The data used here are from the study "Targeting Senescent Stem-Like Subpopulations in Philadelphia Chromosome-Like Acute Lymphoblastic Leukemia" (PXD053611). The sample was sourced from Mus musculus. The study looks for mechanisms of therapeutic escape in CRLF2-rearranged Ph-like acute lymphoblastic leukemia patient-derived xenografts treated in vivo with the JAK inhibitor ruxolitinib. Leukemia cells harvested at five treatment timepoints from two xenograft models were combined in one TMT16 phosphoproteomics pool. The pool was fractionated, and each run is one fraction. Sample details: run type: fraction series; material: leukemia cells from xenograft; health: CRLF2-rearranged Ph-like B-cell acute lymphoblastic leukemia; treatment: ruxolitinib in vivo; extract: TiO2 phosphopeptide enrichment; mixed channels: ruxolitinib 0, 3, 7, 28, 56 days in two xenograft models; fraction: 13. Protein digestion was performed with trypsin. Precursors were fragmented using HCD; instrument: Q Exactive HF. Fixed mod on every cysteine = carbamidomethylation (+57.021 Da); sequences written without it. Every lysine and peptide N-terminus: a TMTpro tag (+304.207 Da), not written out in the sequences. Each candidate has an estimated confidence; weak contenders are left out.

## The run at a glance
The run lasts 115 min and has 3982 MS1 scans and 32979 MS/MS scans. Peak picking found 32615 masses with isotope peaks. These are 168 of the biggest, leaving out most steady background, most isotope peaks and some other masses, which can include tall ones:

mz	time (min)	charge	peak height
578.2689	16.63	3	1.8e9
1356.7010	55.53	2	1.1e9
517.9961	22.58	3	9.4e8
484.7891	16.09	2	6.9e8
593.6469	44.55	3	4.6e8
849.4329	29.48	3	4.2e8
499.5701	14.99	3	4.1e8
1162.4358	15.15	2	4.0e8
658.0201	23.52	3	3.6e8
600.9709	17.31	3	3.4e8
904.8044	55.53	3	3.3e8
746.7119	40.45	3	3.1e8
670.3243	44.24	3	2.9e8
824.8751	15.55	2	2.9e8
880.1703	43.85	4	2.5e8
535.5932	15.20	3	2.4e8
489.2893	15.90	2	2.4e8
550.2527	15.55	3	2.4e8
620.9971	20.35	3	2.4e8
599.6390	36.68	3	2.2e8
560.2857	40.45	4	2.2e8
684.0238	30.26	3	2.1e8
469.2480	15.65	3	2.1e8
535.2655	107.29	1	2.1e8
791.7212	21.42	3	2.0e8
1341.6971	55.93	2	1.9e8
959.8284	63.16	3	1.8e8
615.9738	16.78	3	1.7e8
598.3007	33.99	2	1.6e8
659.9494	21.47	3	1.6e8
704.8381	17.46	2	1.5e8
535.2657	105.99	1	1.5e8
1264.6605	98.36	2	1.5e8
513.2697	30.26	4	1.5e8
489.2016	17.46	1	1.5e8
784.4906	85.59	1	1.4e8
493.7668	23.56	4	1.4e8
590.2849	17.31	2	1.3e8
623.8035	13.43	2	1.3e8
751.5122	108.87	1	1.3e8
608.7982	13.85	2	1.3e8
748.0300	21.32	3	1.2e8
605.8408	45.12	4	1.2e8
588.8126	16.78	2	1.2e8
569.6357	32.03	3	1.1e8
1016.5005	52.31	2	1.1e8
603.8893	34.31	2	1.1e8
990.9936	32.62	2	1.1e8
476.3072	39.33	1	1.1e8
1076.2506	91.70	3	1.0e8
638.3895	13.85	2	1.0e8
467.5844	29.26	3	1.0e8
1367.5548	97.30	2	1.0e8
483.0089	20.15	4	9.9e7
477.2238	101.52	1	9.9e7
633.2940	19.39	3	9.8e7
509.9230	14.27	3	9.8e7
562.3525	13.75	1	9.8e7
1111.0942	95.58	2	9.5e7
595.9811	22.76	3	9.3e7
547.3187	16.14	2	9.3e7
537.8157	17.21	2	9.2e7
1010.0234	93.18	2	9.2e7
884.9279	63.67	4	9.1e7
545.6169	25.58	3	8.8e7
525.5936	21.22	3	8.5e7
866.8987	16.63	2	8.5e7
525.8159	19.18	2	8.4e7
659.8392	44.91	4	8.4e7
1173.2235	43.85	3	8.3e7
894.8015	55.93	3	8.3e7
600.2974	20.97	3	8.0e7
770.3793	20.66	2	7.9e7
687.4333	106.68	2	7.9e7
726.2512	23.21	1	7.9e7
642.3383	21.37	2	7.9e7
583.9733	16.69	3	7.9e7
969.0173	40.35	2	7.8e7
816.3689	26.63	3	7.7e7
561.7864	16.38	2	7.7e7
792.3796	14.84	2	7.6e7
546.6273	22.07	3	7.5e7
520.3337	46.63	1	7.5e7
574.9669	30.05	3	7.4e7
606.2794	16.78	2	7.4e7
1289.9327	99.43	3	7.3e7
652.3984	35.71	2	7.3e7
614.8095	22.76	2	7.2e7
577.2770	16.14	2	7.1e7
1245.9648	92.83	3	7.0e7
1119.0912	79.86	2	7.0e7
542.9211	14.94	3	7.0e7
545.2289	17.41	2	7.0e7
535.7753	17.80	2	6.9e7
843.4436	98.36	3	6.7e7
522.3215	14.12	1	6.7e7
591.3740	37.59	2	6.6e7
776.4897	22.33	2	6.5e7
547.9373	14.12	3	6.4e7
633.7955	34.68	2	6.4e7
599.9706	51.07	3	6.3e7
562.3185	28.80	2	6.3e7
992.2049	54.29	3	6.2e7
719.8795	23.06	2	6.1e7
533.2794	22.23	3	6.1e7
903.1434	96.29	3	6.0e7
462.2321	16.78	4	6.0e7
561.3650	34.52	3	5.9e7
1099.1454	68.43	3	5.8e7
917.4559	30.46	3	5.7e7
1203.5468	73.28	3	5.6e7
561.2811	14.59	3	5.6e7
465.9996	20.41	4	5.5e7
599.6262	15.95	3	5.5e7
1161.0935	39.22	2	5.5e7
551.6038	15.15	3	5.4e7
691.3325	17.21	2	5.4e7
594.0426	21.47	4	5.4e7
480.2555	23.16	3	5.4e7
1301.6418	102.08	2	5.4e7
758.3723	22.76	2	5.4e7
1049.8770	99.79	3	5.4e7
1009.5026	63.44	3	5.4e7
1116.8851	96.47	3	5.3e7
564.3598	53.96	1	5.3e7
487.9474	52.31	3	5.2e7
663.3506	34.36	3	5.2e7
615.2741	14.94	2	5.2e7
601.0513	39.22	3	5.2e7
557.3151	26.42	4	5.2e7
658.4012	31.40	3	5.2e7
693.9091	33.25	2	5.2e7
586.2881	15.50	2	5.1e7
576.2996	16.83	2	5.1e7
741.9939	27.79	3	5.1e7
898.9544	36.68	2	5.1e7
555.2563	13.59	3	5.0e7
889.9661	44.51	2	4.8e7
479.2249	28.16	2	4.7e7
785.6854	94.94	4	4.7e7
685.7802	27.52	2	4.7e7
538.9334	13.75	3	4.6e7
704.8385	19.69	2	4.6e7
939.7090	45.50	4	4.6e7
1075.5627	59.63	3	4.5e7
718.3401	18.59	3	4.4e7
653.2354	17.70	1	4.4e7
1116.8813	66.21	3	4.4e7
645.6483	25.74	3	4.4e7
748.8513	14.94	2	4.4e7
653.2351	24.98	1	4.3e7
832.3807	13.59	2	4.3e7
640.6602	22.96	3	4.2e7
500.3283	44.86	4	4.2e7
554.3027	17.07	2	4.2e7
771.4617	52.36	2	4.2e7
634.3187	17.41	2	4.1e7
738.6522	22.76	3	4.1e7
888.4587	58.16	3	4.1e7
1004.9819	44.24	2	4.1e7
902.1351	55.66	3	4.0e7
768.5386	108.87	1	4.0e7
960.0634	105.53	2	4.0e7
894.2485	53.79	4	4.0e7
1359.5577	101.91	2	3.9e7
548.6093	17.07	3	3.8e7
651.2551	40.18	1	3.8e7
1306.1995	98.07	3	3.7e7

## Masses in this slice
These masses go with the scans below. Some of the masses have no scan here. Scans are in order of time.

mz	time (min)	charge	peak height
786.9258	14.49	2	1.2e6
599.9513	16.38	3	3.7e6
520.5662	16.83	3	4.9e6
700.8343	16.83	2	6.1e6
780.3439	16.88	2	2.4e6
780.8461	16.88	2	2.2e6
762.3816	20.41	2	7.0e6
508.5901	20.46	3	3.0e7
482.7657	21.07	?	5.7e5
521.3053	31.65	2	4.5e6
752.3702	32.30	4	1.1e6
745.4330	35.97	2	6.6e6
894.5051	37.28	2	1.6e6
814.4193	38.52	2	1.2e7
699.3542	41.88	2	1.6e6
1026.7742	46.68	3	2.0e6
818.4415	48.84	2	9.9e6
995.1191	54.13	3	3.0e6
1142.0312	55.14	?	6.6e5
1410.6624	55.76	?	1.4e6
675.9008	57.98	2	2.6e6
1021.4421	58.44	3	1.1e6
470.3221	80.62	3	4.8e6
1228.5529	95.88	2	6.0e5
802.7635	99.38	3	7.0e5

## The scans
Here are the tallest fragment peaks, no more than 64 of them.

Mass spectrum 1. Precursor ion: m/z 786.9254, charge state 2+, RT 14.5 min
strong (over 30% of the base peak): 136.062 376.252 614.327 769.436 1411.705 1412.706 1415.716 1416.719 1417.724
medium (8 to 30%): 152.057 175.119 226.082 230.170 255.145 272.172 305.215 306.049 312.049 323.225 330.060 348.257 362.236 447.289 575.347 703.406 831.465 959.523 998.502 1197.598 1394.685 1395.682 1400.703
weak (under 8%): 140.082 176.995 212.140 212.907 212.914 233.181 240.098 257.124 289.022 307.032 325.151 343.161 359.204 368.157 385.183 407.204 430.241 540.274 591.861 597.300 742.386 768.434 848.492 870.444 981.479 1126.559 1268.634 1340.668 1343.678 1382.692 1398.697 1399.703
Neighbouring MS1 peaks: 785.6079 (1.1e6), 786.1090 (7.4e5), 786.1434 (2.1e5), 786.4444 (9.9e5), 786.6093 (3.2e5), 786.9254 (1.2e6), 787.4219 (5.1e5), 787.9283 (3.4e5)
Ion assignments:
| m/z | ion |
|---|---|
| 175.119 | y1 |
| 255.145 | y2-NH3 |
| 272.172 | y2 |
| 305.215 | tag ion |
| 343.161 | int(PSAS) |
| 348.257 | a1 |
| 359.204 | y3 |
| 376.252 | b1 |
| 385.183 | int(QQQ) |
| 430.241 | y4 |
| 447.289 | b2 |
| 575.347 | b3 |
| 597.300 | y6-NH3 |
| 614.327 | y6 |
| 703.406 | b4 |
| 742.386 | y7 |
| 831.465 | b5 |
| 870.444 | y8 |
| 959.523 | b6 |
| 981.479 | y9-NH3 |
| 998.502 | y9 |
| 1126.559 | y10 |
| 1197.598 | y11 |
Proposed peptides:
  AAQQQQPSASPR - 99%

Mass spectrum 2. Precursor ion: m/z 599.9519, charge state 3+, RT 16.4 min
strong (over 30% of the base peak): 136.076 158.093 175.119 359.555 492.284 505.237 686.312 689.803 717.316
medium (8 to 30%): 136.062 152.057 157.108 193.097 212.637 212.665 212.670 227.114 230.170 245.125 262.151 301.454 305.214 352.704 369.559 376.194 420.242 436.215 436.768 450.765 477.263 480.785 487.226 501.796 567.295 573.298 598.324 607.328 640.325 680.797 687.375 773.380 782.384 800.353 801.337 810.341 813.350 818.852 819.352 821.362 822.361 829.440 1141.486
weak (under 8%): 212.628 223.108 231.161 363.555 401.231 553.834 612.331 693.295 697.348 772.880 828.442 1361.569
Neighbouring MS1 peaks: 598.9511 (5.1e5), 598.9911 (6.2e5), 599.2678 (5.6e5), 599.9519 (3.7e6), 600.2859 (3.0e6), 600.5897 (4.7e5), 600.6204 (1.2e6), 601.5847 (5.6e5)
Ion assignments:
| m/z | ion |
|---|---|
| 136.076 | imm. Y |
| 157.108 | y1-H2O |
| 158.093 | y1-NH3 |
| 175.119 | y1 |
| 245.125 | y2-NH3 |
| 262.151 | y2 |
| 305.214 | tag ion |
| 420.242 | b1 |
| 436.215 | y4 |
| 477.263 | b2 |
| 612.331 | a3 |
| 640.325 | b3 |
| 680.797 | y13-H2O^2 |
| 686.312 | y6 |
| 689.803 | y13^2 |
| 697.348 | b4 |
| 801.337 | y7 |
| 1141.486 | y11-NH3 |
| 1361.569 | y13-NH3 |
Proposed peptides:
  DGYGGSRDSYSSSR - 99%

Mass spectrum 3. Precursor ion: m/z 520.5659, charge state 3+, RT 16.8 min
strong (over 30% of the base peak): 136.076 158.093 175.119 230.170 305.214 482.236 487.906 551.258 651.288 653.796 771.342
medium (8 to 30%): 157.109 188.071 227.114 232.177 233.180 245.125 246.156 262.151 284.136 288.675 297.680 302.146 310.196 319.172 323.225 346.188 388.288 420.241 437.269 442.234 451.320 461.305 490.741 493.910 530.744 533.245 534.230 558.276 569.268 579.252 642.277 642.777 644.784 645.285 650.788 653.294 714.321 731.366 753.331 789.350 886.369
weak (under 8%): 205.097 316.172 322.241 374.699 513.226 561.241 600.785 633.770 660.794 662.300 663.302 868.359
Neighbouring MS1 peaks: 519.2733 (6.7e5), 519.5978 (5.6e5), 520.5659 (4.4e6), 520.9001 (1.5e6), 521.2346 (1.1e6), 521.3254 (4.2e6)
Ion assignments:
| m/z | ion |
|---|---|
| 136.076 | imm. Y |
| 157.109 | y1-H2O |
| 158.093 | y1-NH3 |
| 175.119 | y1 |
| 245.125 | y2-NH3 |
| 262.151 | y2 |
| 288.675 | b2^2 |
| 302.146 | y3-NH3 |
| 305.214 | tag ion |
| 319.172 | y3 |
| 346.188 | b3^2 |
| 374.699 | b4^2 |
| 420.241 | b1 |
| 482.236 | y4 |
| 487.906 | precursor-H3PO4^3 |
| 490.741 | b6-H3PO4^2 |
| 551.258 | y5-H3PO4 |
| 600.785 | b8-H3PO4^2 |
| 714.321 | y6-H3PO4 |
| 731.366 | b4-NH3 |
| 771.342 | y7-H3PO4 |
| 886.369 | y8-H3PO4 |
Proposed peptides:
  DRDGYS[+79.9663]YGSR - 99%

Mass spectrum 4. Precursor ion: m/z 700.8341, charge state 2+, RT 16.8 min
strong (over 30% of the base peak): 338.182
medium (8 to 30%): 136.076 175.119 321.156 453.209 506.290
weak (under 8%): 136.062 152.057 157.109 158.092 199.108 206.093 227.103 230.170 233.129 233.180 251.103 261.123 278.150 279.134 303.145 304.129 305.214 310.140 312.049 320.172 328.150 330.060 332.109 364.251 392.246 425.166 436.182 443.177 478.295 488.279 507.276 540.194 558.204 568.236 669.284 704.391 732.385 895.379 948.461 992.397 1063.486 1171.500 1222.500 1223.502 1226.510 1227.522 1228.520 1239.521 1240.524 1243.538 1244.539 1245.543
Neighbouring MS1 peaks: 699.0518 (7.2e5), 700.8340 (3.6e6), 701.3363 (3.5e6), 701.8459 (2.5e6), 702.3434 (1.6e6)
Ion assignments:
| m/z | ion |
|---|---|
| 136.076 | imm. Y |
| 157.109 | y1-H2O |
| 158.092 | y1-NH3 |
| 175.119 | y1 |
| 199.108 | int(PE-CO) |
| 227.103 | int(PE) |
| 305.214 | tag ion |
| 310.140 | int(PET-H2O) |
| 320.172 | y2-H2O |
| 321.156 | y2-NH3 |
| 328.150 | int(PET) |
| 332.109 | int(TDD) |
| 338.182 | y2 |
| 364.251 | a1 |
| 392.246 | b1 |
| 436.182 | y3-NH3 |
| 443.177 | int(PETD) |
| 453.209 | y3 |
| 478.295 | a2 |
| 488.279 | b2-H2O |
| 506.290 | b2 |
| 558.204 | int(PETDD) |
| 568.236 | y4 |
| 669.284 | y5 |
| 704.391 | a4 |
| 732.385 | b4 |
| 895.379 | y7 |
| 948.461 | b6 |
| 992.397 | y8-NH3 |
| 1063.486 | b7 |
Proposed peptides:
  SNPETDDYR - 99%

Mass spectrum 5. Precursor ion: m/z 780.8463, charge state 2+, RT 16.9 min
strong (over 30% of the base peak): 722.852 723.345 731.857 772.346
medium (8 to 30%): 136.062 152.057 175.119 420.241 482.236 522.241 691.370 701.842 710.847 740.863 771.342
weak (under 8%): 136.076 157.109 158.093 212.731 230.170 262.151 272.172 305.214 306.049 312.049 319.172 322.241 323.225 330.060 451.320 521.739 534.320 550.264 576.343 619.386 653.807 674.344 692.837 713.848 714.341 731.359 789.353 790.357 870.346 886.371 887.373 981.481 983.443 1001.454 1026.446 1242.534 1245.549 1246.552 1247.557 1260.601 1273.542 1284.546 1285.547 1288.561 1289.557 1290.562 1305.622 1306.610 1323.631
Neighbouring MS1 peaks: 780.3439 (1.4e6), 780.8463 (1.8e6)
Ion assignments:
| m/z | ion |
|---|---|
| 136.076 | imm. Y |
| 157.109 | y1-H2O |
| 158.093 | y1-NH3 |
| 175.119 | y1 |
| 262.151 | y2 |
| 305.214 | tag ion |
| 319.172 | y3 |
| 420.241 | b1 |
| 482.236 | y4 |
| 521.739 | y9-H3PO4^2 |
| 522.241 | y9-H3PO4^2 iso1 |
| 576.343 | b2 |
| 674.344 | b3-NH3 |
| 691.370 | b3 |
| 731.359 | precursor-H3PO4^2 |
| 731.857 | precursor-H3PO4^2 iso1 |
| 771.342 | precursor-H2O^2 |
| 886.371 | y8-H3PO4 |
| 887.373 | y8-H3PO4 iso1 |
Proposed peptides:
  DRDGYS[+79.9663]YGSR selected as M+1 - 90%

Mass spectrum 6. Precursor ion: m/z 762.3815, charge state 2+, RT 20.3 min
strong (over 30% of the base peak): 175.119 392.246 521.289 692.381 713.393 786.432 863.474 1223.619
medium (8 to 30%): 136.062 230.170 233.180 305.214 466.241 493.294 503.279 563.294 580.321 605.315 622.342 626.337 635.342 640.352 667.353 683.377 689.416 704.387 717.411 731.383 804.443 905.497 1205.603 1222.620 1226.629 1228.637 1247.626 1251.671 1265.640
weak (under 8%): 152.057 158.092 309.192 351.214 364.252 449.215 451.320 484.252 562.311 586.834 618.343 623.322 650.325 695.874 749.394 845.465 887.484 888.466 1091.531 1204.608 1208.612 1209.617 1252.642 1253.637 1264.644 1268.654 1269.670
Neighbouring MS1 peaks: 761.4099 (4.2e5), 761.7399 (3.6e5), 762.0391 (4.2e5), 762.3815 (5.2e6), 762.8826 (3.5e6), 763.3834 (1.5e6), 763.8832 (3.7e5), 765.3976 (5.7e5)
Ion assignments:
| m/z | ion |
|---|---|
| 158.092 | y1-NH3 |
| 175.119 | y1 |
| 305.214 | tag ion |
| 351.214 | int(PPR) |
| 364.252 | a1 |
| 392.246 | b1 |
| 466.241 | int(PPRD) |
| 493.294 | a2 |
| 503.279 | b2-H2O |
| 521.289 | b2 |
| 618.343 | b3 |
| 622.342 | y5-H2O |
| 623.322 | y5-NH3 |
| 626.337 | b9-H3PO4^2 |
| 640.352 | y5 |
| 689.416 | a4 |
| 713.393 | precursor-H3PO4^2 |
| 717.411 | b4 |
| 786.432 | b5-H3PO4 |
| 905.497 | y8-H3PO4 |
| 1251.671 | b9-H3PO4 |
Proposed peptides:
  SEPVS[+79.9663]PPRDR - 99%

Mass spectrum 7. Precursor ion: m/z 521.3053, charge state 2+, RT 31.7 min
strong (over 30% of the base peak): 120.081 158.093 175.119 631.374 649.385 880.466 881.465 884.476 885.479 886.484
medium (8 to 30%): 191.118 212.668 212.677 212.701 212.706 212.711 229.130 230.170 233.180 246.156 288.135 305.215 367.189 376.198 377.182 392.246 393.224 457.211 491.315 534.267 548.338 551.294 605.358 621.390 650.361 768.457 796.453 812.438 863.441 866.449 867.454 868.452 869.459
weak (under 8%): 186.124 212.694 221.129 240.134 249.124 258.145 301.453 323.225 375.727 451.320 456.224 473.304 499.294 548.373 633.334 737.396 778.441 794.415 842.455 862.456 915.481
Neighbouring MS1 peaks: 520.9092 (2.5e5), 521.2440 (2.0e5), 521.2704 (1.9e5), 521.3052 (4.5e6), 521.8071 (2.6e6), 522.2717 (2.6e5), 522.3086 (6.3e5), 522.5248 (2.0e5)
Ion assignments:
| m/z | ion |
|---|---|
| 120.081 | imm. F |
| 158.093 | y1-NH3 |
| 175.119 | y1 |
| 221.129 | int(TF-CO) |
| 229.130 | y2-NH3 |
| 240.134 | int(VGT-H2O) |
| 246.156 | y2 |
| 249.124 | int(TF) |
| 258.145 | int(VGT) |
| 305.215 | tag ion |
| 376.198 | y3-NH3 |
| 377.182 | int(GTFA) |
| 392.246 | b1 |
| 393.224 | y3 |
| 473.304 | b2-H2O |
| 491.315 | b2 |
| 534.267 | y5-NH3 |
| 548.338 | b3 |
| 551.294 | y5 |
| 621.390 | a4 |
| 631.374 | b4-H2O |
| 633.334 | y6-NH3 |
| 649.385 | b4 |
| 650.361 | y6 |
| 768.457 | a5 |
| 778.441 | b5-H2O |
| 796.453 | b5 |
Proposed peptides:
  SVGTFAR - 99%

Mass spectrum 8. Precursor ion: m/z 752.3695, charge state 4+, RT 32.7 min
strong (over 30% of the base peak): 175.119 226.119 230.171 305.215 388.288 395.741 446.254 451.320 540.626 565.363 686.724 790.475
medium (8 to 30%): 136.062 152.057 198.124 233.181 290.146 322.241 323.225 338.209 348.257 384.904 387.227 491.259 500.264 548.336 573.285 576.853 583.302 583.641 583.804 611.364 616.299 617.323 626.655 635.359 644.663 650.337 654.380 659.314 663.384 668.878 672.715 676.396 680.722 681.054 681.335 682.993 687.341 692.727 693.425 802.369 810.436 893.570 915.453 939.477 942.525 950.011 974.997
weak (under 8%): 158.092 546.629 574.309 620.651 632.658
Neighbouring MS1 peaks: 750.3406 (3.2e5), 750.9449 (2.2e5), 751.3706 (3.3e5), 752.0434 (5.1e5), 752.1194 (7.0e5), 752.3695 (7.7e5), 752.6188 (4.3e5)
Ion assignments:
| m/z | ion |
|---|---|
| 305.215 | tag ion |
| 384.904 | b5^3 |
| 387.227 | y4-NH3^2 |
| 395.741 | y4^2 |
| 451.320 | y1 |
| 548.336 | y2-NH3 |
| 565.363 | y2 |
| 576.853 | b5^2 |
| 611.364 | b6-H3PO4^2 |
| 668.878 | b7-H3PO4^2 |
| 676.396 | y3-NH3 |
| 693.425 | y3 |
| 790.475 | y4 |
Proposed peptides:
  RSKGDS[+79.9663]DVS[+79.9663]DEEAAPQNK selected as M+1 - 90%

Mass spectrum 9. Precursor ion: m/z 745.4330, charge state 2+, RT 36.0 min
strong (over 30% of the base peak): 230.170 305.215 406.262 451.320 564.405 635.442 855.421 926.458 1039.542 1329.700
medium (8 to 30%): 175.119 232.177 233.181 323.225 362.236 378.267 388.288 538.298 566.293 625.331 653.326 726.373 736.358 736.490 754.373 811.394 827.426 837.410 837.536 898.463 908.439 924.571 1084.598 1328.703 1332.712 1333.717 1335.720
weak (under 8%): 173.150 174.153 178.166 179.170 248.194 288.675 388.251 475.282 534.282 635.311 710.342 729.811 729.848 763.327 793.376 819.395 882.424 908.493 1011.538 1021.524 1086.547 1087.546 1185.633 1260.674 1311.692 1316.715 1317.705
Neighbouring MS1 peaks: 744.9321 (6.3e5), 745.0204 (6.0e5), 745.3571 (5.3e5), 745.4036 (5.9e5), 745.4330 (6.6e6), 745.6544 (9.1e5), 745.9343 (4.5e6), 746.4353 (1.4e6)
Ion assignments:
| m/z | ion |
|---|---|
| 305.215 | tag ion |
| 378.267 | a1 |
| 406.262 | b1 |
| 451.320 | y1 |
| 538.298 | a2 |
| 564.405 | y2 |
| 566.293 | b2 |
| 625.331 | a3 |
| 635.311 | b3-H2O |
| 635.442 | y3 |
| 653.326 | b3 |
| 736.358 | b4-H2O |
| 736.490 | y4 |
| 754.373 | b4 |
| 827.426 | a5 |
| 837.410 | b5-H2O |
| 837.536 | y5 |
| 855.421 | b5 |
| 898.463 | a6 |
| 924.571 | y6 |
| 926.458 | b6 |
| 1021.524 | b7-H2O |
| 1039.542 | b7 |
| 1084.598 | y7 |
Proposed peptides:
  TCSTTALK - 99%

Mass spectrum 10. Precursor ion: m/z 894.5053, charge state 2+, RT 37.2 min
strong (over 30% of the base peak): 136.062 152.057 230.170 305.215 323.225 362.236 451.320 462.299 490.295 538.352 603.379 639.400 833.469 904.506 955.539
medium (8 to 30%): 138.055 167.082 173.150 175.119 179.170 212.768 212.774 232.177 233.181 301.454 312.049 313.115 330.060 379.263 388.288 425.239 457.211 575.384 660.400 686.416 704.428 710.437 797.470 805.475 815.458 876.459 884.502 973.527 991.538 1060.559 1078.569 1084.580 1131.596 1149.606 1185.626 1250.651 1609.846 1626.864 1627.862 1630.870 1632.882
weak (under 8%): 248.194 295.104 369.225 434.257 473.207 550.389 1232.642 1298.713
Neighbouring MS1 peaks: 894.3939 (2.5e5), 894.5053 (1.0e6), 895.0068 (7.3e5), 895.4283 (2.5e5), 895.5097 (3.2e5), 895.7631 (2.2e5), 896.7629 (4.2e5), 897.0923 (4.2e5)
Ion assignments:
| m/z | ion |
|---|---|
| 305.215 | tag ion |
| 362.236 | b1 |
| 451.320 | y1 |
| 462.299 | a2 |
| 490.295 | b2 |
| 538.352 | y2 |
| 575.384 | a3 |
| 603.379 | b3 |
| 639.400 | y3 |
| 686.416 | b4-H2O |
| 704.428 | b4 |
| 710.437 | y4 |
| 797.470 | y5 |
| 805.475 | a5 |
| 815.458 | b5-H2O |
| 833.469 | b5 |
| 884.502 | y6 |
| 904.506 | b6 |
| 955.539 | y7 |
| 973.527 | b7-H2O |
| 991.538 | b7 |
| 1060.559 | b8-H2O |
| 1078.569 | b8 |
| 1084.580 | y8 |
| 1131.596 | b9-H2O |
| 1149.606 | b9 |
| 1185.626 | y9 |
| 1232.642 | b10-H2O |
| 1250.651 | b10 |
| 1298.713 | y10 |
Proposed peptides:
  GQLTEASSATSK - 99%

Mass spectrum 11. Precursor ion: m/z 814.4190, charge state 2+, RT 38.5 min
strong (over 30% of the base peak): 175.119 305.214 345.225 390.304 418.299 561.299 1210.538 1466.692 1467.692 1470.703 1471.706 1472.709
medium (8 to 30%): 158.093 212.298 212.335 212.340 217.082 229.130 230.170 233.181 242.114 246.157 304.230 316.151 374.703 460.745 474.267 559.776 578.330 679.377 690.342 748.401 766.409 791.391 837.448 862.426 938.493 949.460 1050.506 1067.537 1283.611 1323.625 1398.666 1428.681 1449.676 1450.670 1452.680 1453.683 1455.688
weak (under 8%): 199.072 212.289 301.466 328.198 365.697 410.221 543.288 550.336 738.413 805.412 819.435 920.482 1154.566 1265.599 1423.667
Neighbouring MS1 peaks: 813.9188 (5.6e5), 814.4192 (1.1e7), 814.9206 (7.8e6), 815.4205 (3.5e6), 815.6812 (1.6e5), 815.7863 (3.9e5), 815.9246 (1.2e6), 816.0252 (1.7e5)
Ion assignments:
| m/z | ion |
|---|---|
| 158.093 | y1-NH3 |
| 175.119 | y1 |
| 305.214 | tag ion |
| 316.151 | int(SEV) |
| 390.304 | a1 |
| 418.299 | b1 |
| 550.336 | a2 |
| 578.330 | b2 |
| 679.377 | b3 |
| 738.413 | a4 |
| 748.401 | b4-H2O |
| 766.409 | b4 |
| 791.391 | y7 |
| 805.412 | precursor-H2O^2 |
| 819.435 | b5-H2O |
| 837.448 | b5 |
| 862.426 | y8 |
| 949.460 | y9 |
| 1050.506 | y10 |
| 1210.538 | y11 |
Proposed peptides:
  LCTSAAESEVTR - 99%

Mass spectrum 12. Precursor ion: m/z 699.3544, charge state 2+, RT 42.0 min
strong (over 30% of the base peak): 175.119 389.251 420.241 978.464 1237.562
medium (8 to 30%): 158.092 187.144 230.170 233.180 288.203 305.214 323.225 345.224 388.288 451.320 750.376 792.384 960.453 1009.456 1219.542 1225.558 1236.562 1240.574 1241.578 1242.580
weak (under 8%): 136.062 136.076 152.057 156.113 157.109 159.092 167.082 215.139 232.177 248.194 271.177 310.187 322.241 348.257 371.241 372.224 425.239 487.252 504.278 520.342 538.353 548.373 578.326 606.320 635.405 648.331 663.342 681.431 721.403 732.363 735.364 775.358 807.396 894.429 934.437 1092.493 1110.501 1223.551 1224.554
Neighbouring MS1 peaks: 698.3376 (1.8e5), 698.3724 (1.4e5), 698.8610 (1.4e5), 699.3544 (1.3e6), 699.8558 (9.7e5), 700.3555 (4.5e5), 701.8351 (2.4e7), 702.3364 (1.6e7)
Ion assignments:
| m/z | ion |
|---|---|
| 157.109 | y1-H2O |
| 158.092 | y1-NH3 |
| 159.092 | imm. W |
| 175.119 | y1 |
| 187.144 | int(TL-CO) |
| 215.139 | int(TL) |
| 271.177 | y2-NH3 |
| 288.203 | y2 |
| 305.214 | tag ion |
| 371.241 | y3-H2O |
| 372.224 | y3-NH3 |
| 389.251 | y3 |
| 420.241 | b1 |
| 487.252 | y4-NH3 |
| 504.278 | y4 |
| 578.326 | a2 |
| 606.320 | b2 |
| 648.331 | y6 |
| 663.342 | b3 |
| 732.363 | b4-H2O |
| 735.364 | y7 |
| 750.376 | b4 |
| 775.358 | y8-NH3 |
| 792.384 | y8 |
| 807.396 | b5 |
| 894.429 | b6 |
| 960.453 | y9-H2O |
| 978.464 | y9 |
| 1009.456 | b7 |
| 1092.493 | b8-H2O |
| 1110.501 | b8 |
Proposed peptides:
  DWGSGSDTLR - 99%

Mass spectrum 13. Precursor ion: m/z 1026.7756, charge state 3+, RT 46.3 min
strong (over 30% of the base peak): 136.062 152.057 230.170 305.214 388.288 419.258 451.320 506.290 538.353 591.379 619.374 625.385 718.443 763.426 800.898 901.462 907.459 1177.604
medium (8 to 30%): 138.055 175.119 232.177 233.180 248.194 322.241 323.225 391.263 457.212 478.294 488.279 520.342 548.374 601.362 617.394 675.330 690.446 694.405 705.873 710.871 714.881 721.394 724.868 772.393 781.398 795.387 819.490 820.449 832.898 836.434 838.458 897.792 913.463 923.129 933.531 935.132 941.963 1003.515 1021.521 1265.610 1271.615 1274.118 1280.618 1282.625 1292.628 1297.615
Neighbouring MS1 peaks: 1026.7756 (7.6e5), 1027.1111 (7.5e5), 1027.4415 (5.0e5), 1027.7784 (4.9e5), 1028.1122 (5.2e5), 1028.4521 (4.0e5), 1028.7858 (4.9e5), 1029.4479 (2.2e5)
Ion assignments:
| m/z | ion |
|---|---|
| 305.214 | tag ion |
| 391.263 | a1 |
| 419.258 | b1 |
| 451.320 | y1 |
| 478.294 | a2 |
| 488.279 | b2-H2O |
| 506.290 | b2 |
| 520.342 | y2-H2O |
| 538.353 | y2 |
| 591.379 | a3 |
| 601.362 | b3-H2O |
| 619.374 | b3 |
| 625.385 | y3 |
| 690.446 | a4 |
| 694.405 | y4-H3PO4 |
| 718.443 | b4 |
| 724.868 | b11^2 |
| 819.490 | b5 |
| 832.898 | b13-H3PO4^2 |
| 838.458 | y6-H3PO4 |
| 933.531 | b7 |
| 1177.604 | b9 |
| 1292.628 | b10 |
Proposed peptides:
  NSLVTGGEDDRM[+15.9949]S[+79.9663]VNS[+79.9663]GSS[+79.9663]SSK - 85%
  NSLVTGGEDDRM[+15.9949]S[+79.9663]VNS[+79.9663]GS[+79.9663]SSSK - 5%
Localization is not certain.

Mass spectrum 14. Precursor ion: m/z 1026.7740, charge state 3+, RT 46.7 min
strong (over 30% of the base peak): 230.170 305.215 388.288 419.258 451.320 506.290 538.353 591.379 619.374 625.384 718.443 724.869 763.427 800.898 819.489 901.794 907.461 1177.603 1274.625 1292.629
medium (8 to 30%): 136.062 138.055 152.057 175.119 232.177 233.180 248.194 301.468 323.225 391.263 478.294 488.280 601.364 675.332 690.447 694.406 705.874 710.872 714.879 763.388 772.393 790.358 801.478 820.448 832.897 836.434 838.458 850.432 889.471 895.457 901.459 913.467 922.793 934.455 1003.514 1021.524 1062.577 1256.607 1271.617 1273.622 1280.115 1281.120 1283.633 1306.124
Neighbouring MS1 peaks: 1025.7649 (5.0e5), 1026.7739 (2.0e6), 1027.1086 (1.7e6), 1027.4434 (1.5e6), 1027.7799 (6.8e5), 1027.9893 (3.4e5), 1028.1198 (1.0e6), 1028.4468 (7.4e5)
The same precursor as scan 13 and at about the same time. Recurring here: scan 13's b4, b5, b9, b10, b11^2, y1, y2 and y3.
Ion assignments:
| m/z | ion |
|---|---|
| 305.215 | tag ion |
| 391.263 | a1 |
| 419.258 | b1 |
| 451.320 | y1 |
| 478.294 | a2 |
| 488.280 | b2-H2O |
| 506.290 | b2 |
| 538.353 | y2 |
| 591.379 | a3 |
| 601.364 | b3-H2O |
| 619.374 | b3 |
| 625.384 | y3 |
| 690.447 | a4 |
| 694.406 | y4-H3PO4 |
| 718.443 | b4 |
| 724.869 | b11^2 |
| 801.478 | b5-H2O |
| 819.489 | b5 |
| 832.897 | b13-H3PO4^2 |
| 838.458 | y6-H3PO4 |
| 1062.577 | b8 |
| 1177.603 | b9 |
| 1274.625 | b10-H2O |
| 1292.629 | b10 |
Proposed peptides:
  NSLVTGGEDDRM[+15.9949]S[+79.9663]VNS[+79.9663]GSS[+79.9663]SSK - 80%
  NSLVTGGEDDRM[+15.9949]S[+79.9663]VNS[+79.9663]GS[+79.9663]SSSK - 10%
  NSLVTGGEDDRM[+15.9949]S[+79.9663]VNSGS[+79.9663]S[+79.9663]SSK - 5%
Localization is not certain.

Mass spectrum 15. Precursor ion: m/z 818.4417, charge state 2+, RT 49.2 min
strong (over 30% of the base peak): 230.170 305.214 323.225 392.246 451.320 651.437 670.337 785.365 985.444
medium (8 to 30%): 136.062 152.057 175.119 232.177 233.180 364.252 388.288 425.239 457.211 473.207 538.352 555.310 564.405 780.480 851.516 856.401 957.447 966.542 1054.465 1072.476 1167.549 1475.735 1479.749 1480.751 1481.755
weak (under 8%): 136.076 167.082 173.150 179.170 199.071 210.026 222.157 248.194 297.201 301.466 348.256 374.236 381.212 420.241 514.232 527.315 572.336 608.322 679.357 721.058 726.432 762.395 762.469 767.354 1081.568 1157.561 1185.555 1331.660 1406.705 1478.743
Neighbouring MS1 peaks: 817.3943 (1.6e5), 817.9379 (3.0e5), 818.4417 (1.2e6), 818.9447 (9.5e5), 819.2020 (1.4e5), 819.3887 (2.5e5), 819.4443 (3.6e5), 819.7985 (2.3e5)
Ion assignments:
| m/z | ion |
|---|---|
| 136.076 | imm. Y |
| 305.214 | tag ion |
| 364.252 | a1 |
| 392.246 | b1 |
| 451.320 | y1 |
| 527.315 | a2 |
| 555.310 | b2 |
| 564.405 | y2 |
| 651.437 | y3 |
| 670.337 | b3 |
| 762.469 | y4-H2O |
| 767.354 | b4-H2O |
| 780.480 | y4 |
| 785.365 | b4 |
| 851.516 | y5 |
| 856.401 | b5 |
| 957.447 | a6 |
| 966.542 | y6 |
| 985.444 | b6 |
| 1054.465 | b7-H2O |
| 1072.476 | b7 |
| 1081.568 | y7 |
| 1157.561 | a8 |
| 1167.549 | b8-H2O |
| 1185.555 | b8 |
Proposed peptides:
  SYDDAESLK - 99%

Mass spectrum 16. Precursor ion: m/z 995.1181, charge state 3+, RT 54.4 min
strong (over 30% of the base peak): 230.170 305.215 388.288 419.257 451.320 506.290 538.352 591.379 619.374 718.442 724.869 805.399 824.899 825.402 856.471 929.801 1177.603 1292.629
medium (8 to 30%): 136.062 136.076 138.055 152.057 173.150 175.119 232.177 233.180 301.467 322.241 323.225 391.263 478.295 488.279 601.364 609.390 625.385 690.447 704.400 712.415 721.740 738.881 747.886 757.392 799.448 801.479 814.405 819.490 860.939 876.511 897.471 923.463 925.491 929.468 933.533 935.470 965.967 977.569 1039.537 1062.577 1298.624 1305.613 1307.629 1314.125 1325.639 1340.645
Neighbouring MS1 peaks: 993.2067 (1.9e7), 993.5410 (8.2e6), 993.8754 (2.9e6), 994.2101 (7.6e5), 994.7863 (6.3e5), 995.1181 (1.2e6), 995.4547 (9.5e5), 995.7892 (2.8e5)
Ion assignments:
| m/z | ion |
|---|---|
| 305.215 | tag ion |
| 391.263 | a1 |
| 419.257 | b1 |
| 451.320 | y1 |
| 478.295 | a2 |
| 488.279 | b2-H2O |
| 506.290 | b2 |
| 538.352 | y2 |
| 591.379 | a3 |
| 601.364 | b3-H2O |
| 619.374 | b3 |
| 625.385 | y3 |
| 690.447 | a4 |
| 712.415 | y4 |
| 718.442 | b4 |
| 724.869 | b11^2 |
| 799.448 | y5 |
| 801.479 | b5-H2O |
| 819.490 | b5 |
| 824.899 | b13-H3PO4^2 |
| 825.402 | b13-H3PO4^2 iso1 |
| 856.471 | y6 |
| 876.511 | b6 |
| 925.491 | y7-H3PO4 |
| 933.533 | b7 |
| 1039.537 | y8-H3PO4 |
| 1062.577 | b8 |
| 1177.603 | b9 |
| 1292.629 | b10 |
Proposed peptides:
  NSLVTGGEDDRMS[+79.9663]VNS[+79.9663]GSSSSK selected as M+1 - 98%

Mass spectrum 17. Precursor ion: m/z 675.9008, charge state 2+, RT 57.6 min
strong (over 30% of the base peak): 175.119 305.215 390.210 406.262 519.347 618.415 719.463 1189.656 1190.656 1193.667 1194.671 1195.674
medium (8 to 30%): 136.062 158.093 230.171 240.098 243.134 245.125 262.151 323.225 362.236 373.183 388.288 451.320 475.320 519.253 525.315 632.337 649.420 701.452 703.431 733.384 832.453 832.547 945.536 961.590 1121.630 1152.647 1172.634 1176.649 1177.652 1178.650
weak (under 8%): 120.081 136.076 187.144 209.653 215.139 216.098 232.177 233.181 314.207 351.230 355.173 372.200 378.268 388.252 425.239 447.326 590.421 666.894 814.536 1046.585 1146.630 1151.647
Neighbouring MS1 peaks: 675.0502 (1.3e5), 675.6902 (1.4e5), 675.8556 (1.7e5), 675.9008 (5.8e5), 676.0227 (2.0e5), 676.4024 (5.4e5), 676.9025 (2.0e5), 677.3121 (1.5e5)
Ion assignments:
| m/z | ion |
|---|---|
| 158.093 | y1-NH3 |
| 175.119 | y1 |
| 245.125 | y2-NH3 |
| 262.151 | y2 |
| 305.215 | tag ion |
| 314.207 | int(LVT) |
| 372.200 | y3-H2O |
| 373.183 | y3-NH3 |
| 378.268 | a1 |
| 390.210 | y3 |
| 406.262 | b1 |
| 519.253 | y4 |
| 519.347 | b2 |
| 590.421 | a3 |
| 618.415 | b3 |
| 632.337 | y5 |
| 666.894 | precursor-H2O^2 |
| 701.452 | b4-H2O |
| 719.463 | b4 |
| 733.384 | y6 |
| 814.536 | b5-H2O |
| 832.453 | y7 |
| 832.547 | b5 |
| 945.536 | y8 |
| 961.590 | b6 |
Proposed peptides:
  TLVTLEQSR - 99%

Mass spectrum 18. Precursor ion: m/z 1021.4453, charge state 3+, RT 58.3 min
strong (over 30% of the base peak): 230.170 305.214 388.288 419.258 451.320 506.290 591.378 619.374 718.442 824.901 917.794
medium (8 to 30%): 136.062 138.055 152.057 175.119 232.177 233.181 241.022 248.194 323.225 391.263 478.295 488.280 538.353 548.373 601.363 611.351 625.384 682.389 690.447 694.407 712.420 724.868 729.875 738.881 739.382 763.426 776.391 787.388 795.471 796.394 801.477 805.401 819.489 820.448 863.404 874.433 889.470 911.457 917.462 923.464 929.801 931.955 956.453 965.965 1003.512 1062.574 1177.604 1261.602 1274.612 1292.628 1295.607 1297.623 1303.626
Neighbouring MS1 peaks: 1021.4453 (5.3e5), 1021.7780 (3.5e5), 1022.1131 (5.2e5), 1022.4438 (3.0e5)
Compared with scan 13, this peptide measures about 15.99 Da lighter. The peaks in common include scan 13's b4, b5, b9, b10, b11^2, y1, y2 and y3.
Ion assignments:
| m/z | ion |
|---|---|
| 305.214 | tag ion |
| 391.263 | a1 |
| 419.258 | b1 |
| 451.320 | y1 |
| 478.295 | a2 |
| 488.280 | b2-H2O |
| 506.290 | b2 |
| 538.353 | y2 |
| 591.378 | a3 |
| 601.363 | b3-H2O |
| 619.374 | b3 |
| 625.384 | y3 |
| 690.447 | a4 |
| 694.407 | y4-H2O |
| 712.420 | y4 |
| 718.442 | b4 |
| 724.868 | b11^2 |
| 801.477 | b5-H2O |
| 819.489 | b5 |
| 824.901 | b13-H3PO4^2 |
| 874.433 | b14-H3PO4^2 |
| 1062.574 | b8 |
| 1177.604 | b9 |
| 1274.612 | b10-H2O |
| 1292.628 | b10 |
Proposed peptides:
  NSLVTGGEDDRMS[+79.9663]VNS[+79.9663]GS[+79.9663]SSSK - 55%
  NSLVTGGEDDRMS[+79.9663]VNS[+79.9663]GSS[+79.9663]SSK - 20%
  NSLVTGGEDDRMS[+79.9663]VNSGS[+79.9663]S[+79.9663]SSK - 20%
Localization is not certain.

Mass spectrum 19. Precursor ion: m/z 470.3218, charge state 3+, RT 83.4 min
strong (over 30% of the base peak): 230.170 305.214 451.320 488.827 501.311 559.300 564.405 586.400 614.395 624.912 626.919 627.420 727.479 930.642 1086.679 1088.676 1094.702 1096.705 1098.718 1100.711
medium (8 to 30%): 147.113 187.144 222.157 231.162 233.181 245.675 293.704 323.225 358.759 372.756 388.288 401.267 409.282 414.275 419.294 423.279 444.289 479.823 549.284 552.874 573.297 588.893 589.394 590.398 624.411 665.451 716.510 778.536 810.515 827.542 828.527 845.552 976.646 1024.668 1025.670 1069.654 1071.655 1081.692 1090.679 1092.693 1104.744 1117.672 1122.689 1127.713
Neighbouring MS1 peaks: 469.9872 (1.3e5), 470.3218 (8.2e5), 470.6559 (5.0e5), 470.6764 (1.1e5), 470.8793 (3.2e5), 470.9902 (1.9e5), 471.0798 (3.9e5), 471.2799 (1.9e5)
Ion assignments:
| m/z | ion |
|---|---|
| 231.162 | b1^2 |
| 305.214 | tag ion |
| 372.756 | b4^2 |
| 414.275 | b5-H2O^2 |
| 423.279 | b5^2 |
| 451.320 | y1 |
| 479.823 | b6^2 |
| 501.311 | b2-NH3 |
| 564.405 | y2 |
| 614.395 | b3-NH3 |
| 665.451 | y3 |
| 727.479 | b4-NH3 |
| 778.536 | y4 |
| 827.542 | b5-H2O |
| 828.527 | b5-NH3 |
| 845.552 | b5 |
Proposed peptides:
  RGILTLK - 99%

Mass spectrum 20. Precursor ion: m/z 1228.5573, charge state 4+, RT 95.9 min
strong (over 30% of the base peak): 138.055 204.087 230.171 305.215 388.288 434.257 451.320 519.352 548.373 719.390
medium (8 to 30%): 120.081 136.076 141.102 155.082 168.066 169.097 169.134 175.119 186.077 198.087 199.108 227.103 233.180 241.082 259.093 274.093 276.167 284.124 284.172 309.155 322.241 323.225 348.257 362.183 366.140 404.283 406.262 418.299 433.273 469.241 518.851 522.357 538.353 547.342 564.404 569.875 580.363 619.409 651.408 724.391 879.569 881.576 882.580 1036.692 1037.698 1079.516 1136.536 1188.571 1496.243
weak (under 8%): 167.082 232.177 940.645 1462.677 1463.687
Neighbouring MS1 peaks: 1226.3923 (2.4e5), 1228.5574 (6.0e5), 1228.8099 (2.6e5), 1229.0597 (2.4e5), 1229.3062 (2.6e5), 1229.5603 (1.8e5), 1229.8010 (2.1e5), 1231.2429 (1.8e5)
Ion assignments:
| m/z | ion |
|---|---|
| 120.081 | imm. F |
| 136.076 | imm. Y |
| 284.124 | int(EGP) |
| 305.215 | tag ion |
| 406.262 | a1 |
| 434.257 | b1 |
| 451.320 | y1 |
| 519.352 | y4^2 |
| 547.342 | b2 |
| 569.875 | y5^2 |
| 651.408 | y6^2 |
| 719.390 | b4 |
| 940.645 | y3 |
| 1037.698 | y4 |
| 1079.516 | b8 |
| 1136.536 | b9 |
Proposed peptides:
  ELGDSSGEGPEFVEEEEEVALRS[+79.9663]DS[+79.9663]EGS[+79.9663]DYTPGKK - 55%

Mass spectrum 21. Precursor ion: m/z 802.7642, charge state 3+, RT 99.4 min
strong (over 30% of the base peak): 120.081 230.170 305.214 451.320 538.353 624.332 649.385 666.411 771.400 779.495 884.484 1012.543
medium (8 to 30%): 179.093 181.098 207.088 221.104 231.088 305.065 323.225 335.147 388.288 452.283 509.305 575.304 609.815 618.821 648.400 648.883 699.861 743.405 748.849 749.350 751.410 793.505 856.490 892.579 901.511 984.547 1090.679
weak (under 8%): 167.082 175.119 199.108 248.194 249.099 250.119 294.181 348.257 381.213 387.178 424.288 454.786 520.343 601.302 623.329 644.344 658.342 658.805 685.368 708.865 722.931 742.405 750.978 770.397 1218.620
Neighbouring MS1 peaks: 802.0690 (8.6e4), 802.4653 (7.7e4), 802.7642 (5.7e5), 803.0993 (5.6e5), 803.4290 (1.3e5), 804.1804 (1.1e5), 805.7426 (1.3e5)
Ion assignments:
| m/z | ion |
|---|---|
| 120.081 | imm. F |
| 181.098 | int(PT-H2O) |
| 199.108 | int(PT) |
| 305.065 | int(HS[+79.9663]) |
| 305.214 | tag ion |
| 424.288 | a1 |
| 451.320 | y1 |
| 452.283 | b1 |
| 509.305 | b2 |
| 520.343 | y2-H2O |
| 538.353 | y2 |
| 575.304 | b7^2 |
| 609.815 | b8-H3PO4^2 |
| 624.332 | b3 |
| 648.400 | y3-H2O |
| 648.883 | y9-H3PO4^2 |
| 649.385 | y3-NH3 |
| 658.342 | b9-H3PO4^2 |
| 658.805 | b8^2 |
| 666.411 | y3 |
| 708.865 | b10-H3PO4^2 |
| 743.405 | a4 |
| 748.849 | b10-H2O^2 |
| 749.350 | b10-H2O^2 iso1 |
| 771.400 | b4 |
| 779.495 | y4 |
| 856.490 | a5 |
| 884.484 | b5 |
| 892.579 | y5 |
| 984.547 | a6 |
| 1012.543 | b6 |
| 1090.679 | y7 |
| 1218.620 | b8-H3PO4 |
Proposed peptides:
  FGDFLQHS[+79.9663]PTILQSK - 99%

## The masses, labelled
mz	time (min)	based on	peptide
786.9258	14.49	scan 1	AAQQQQPSASPR
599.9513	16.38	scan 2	DGYGGSRDSYSSSR
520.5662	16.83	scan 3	DRDGYS[+79.9663]YGSR
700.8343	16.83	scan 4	SNPETDDYR
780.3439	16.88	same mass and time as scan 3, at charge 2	DRDGYS[+79.9663]YGSR
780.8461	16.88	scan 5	DRDGYS[+79.9663]YGSR selected as M+1
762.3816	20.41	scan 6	SEPVS[+79.9663]PPRDR
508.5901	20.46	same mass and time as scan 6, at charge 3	SEPVS[+79.9663]PPRDR
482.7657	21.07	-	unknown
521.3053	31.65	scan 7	SVGTFAR
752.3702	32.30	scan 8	RSKGDS[+79.9663]DVS[+79.9663]DEEAAPQNK selected as M+1
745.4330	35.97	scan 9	TCSTTALK
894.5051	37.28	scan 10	GQLTEASSATSK
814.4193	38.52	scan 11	LCTSAAESEVTR
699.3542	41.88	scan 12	DWGSGSDTLR
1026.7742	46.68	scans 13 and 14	NSLVTGGEDDRM[+15.9949]S[+79.9663]VNS[+79.9663]GSS[+79.9663]SSK (site uncertain)
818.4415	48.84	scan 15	SYDDAESLK
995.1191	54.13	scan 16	NSLVTGGEDDRMS[+79.9663]VNS[+79.9663]GSSSSK selected as M+1
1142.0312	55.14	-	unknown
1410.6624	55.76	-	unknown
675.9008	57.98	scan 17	TLVTLEQSR
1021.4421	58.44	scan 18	NSLVTGGEDDRMS[+79.9663]VNS[+79.9663]GS[+79.9663]SSSK (site uncertain)
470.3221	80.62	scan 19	RGILTLK
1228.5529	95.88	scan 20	ELGDSSGEGPEFVEEEEEVALRS[+79.9663]DS[+79.9663]EGS[+79.9663]DYTPGKK (uncertain)
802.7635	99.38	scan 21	FGDFLQHS[+79.9663]PTILQSK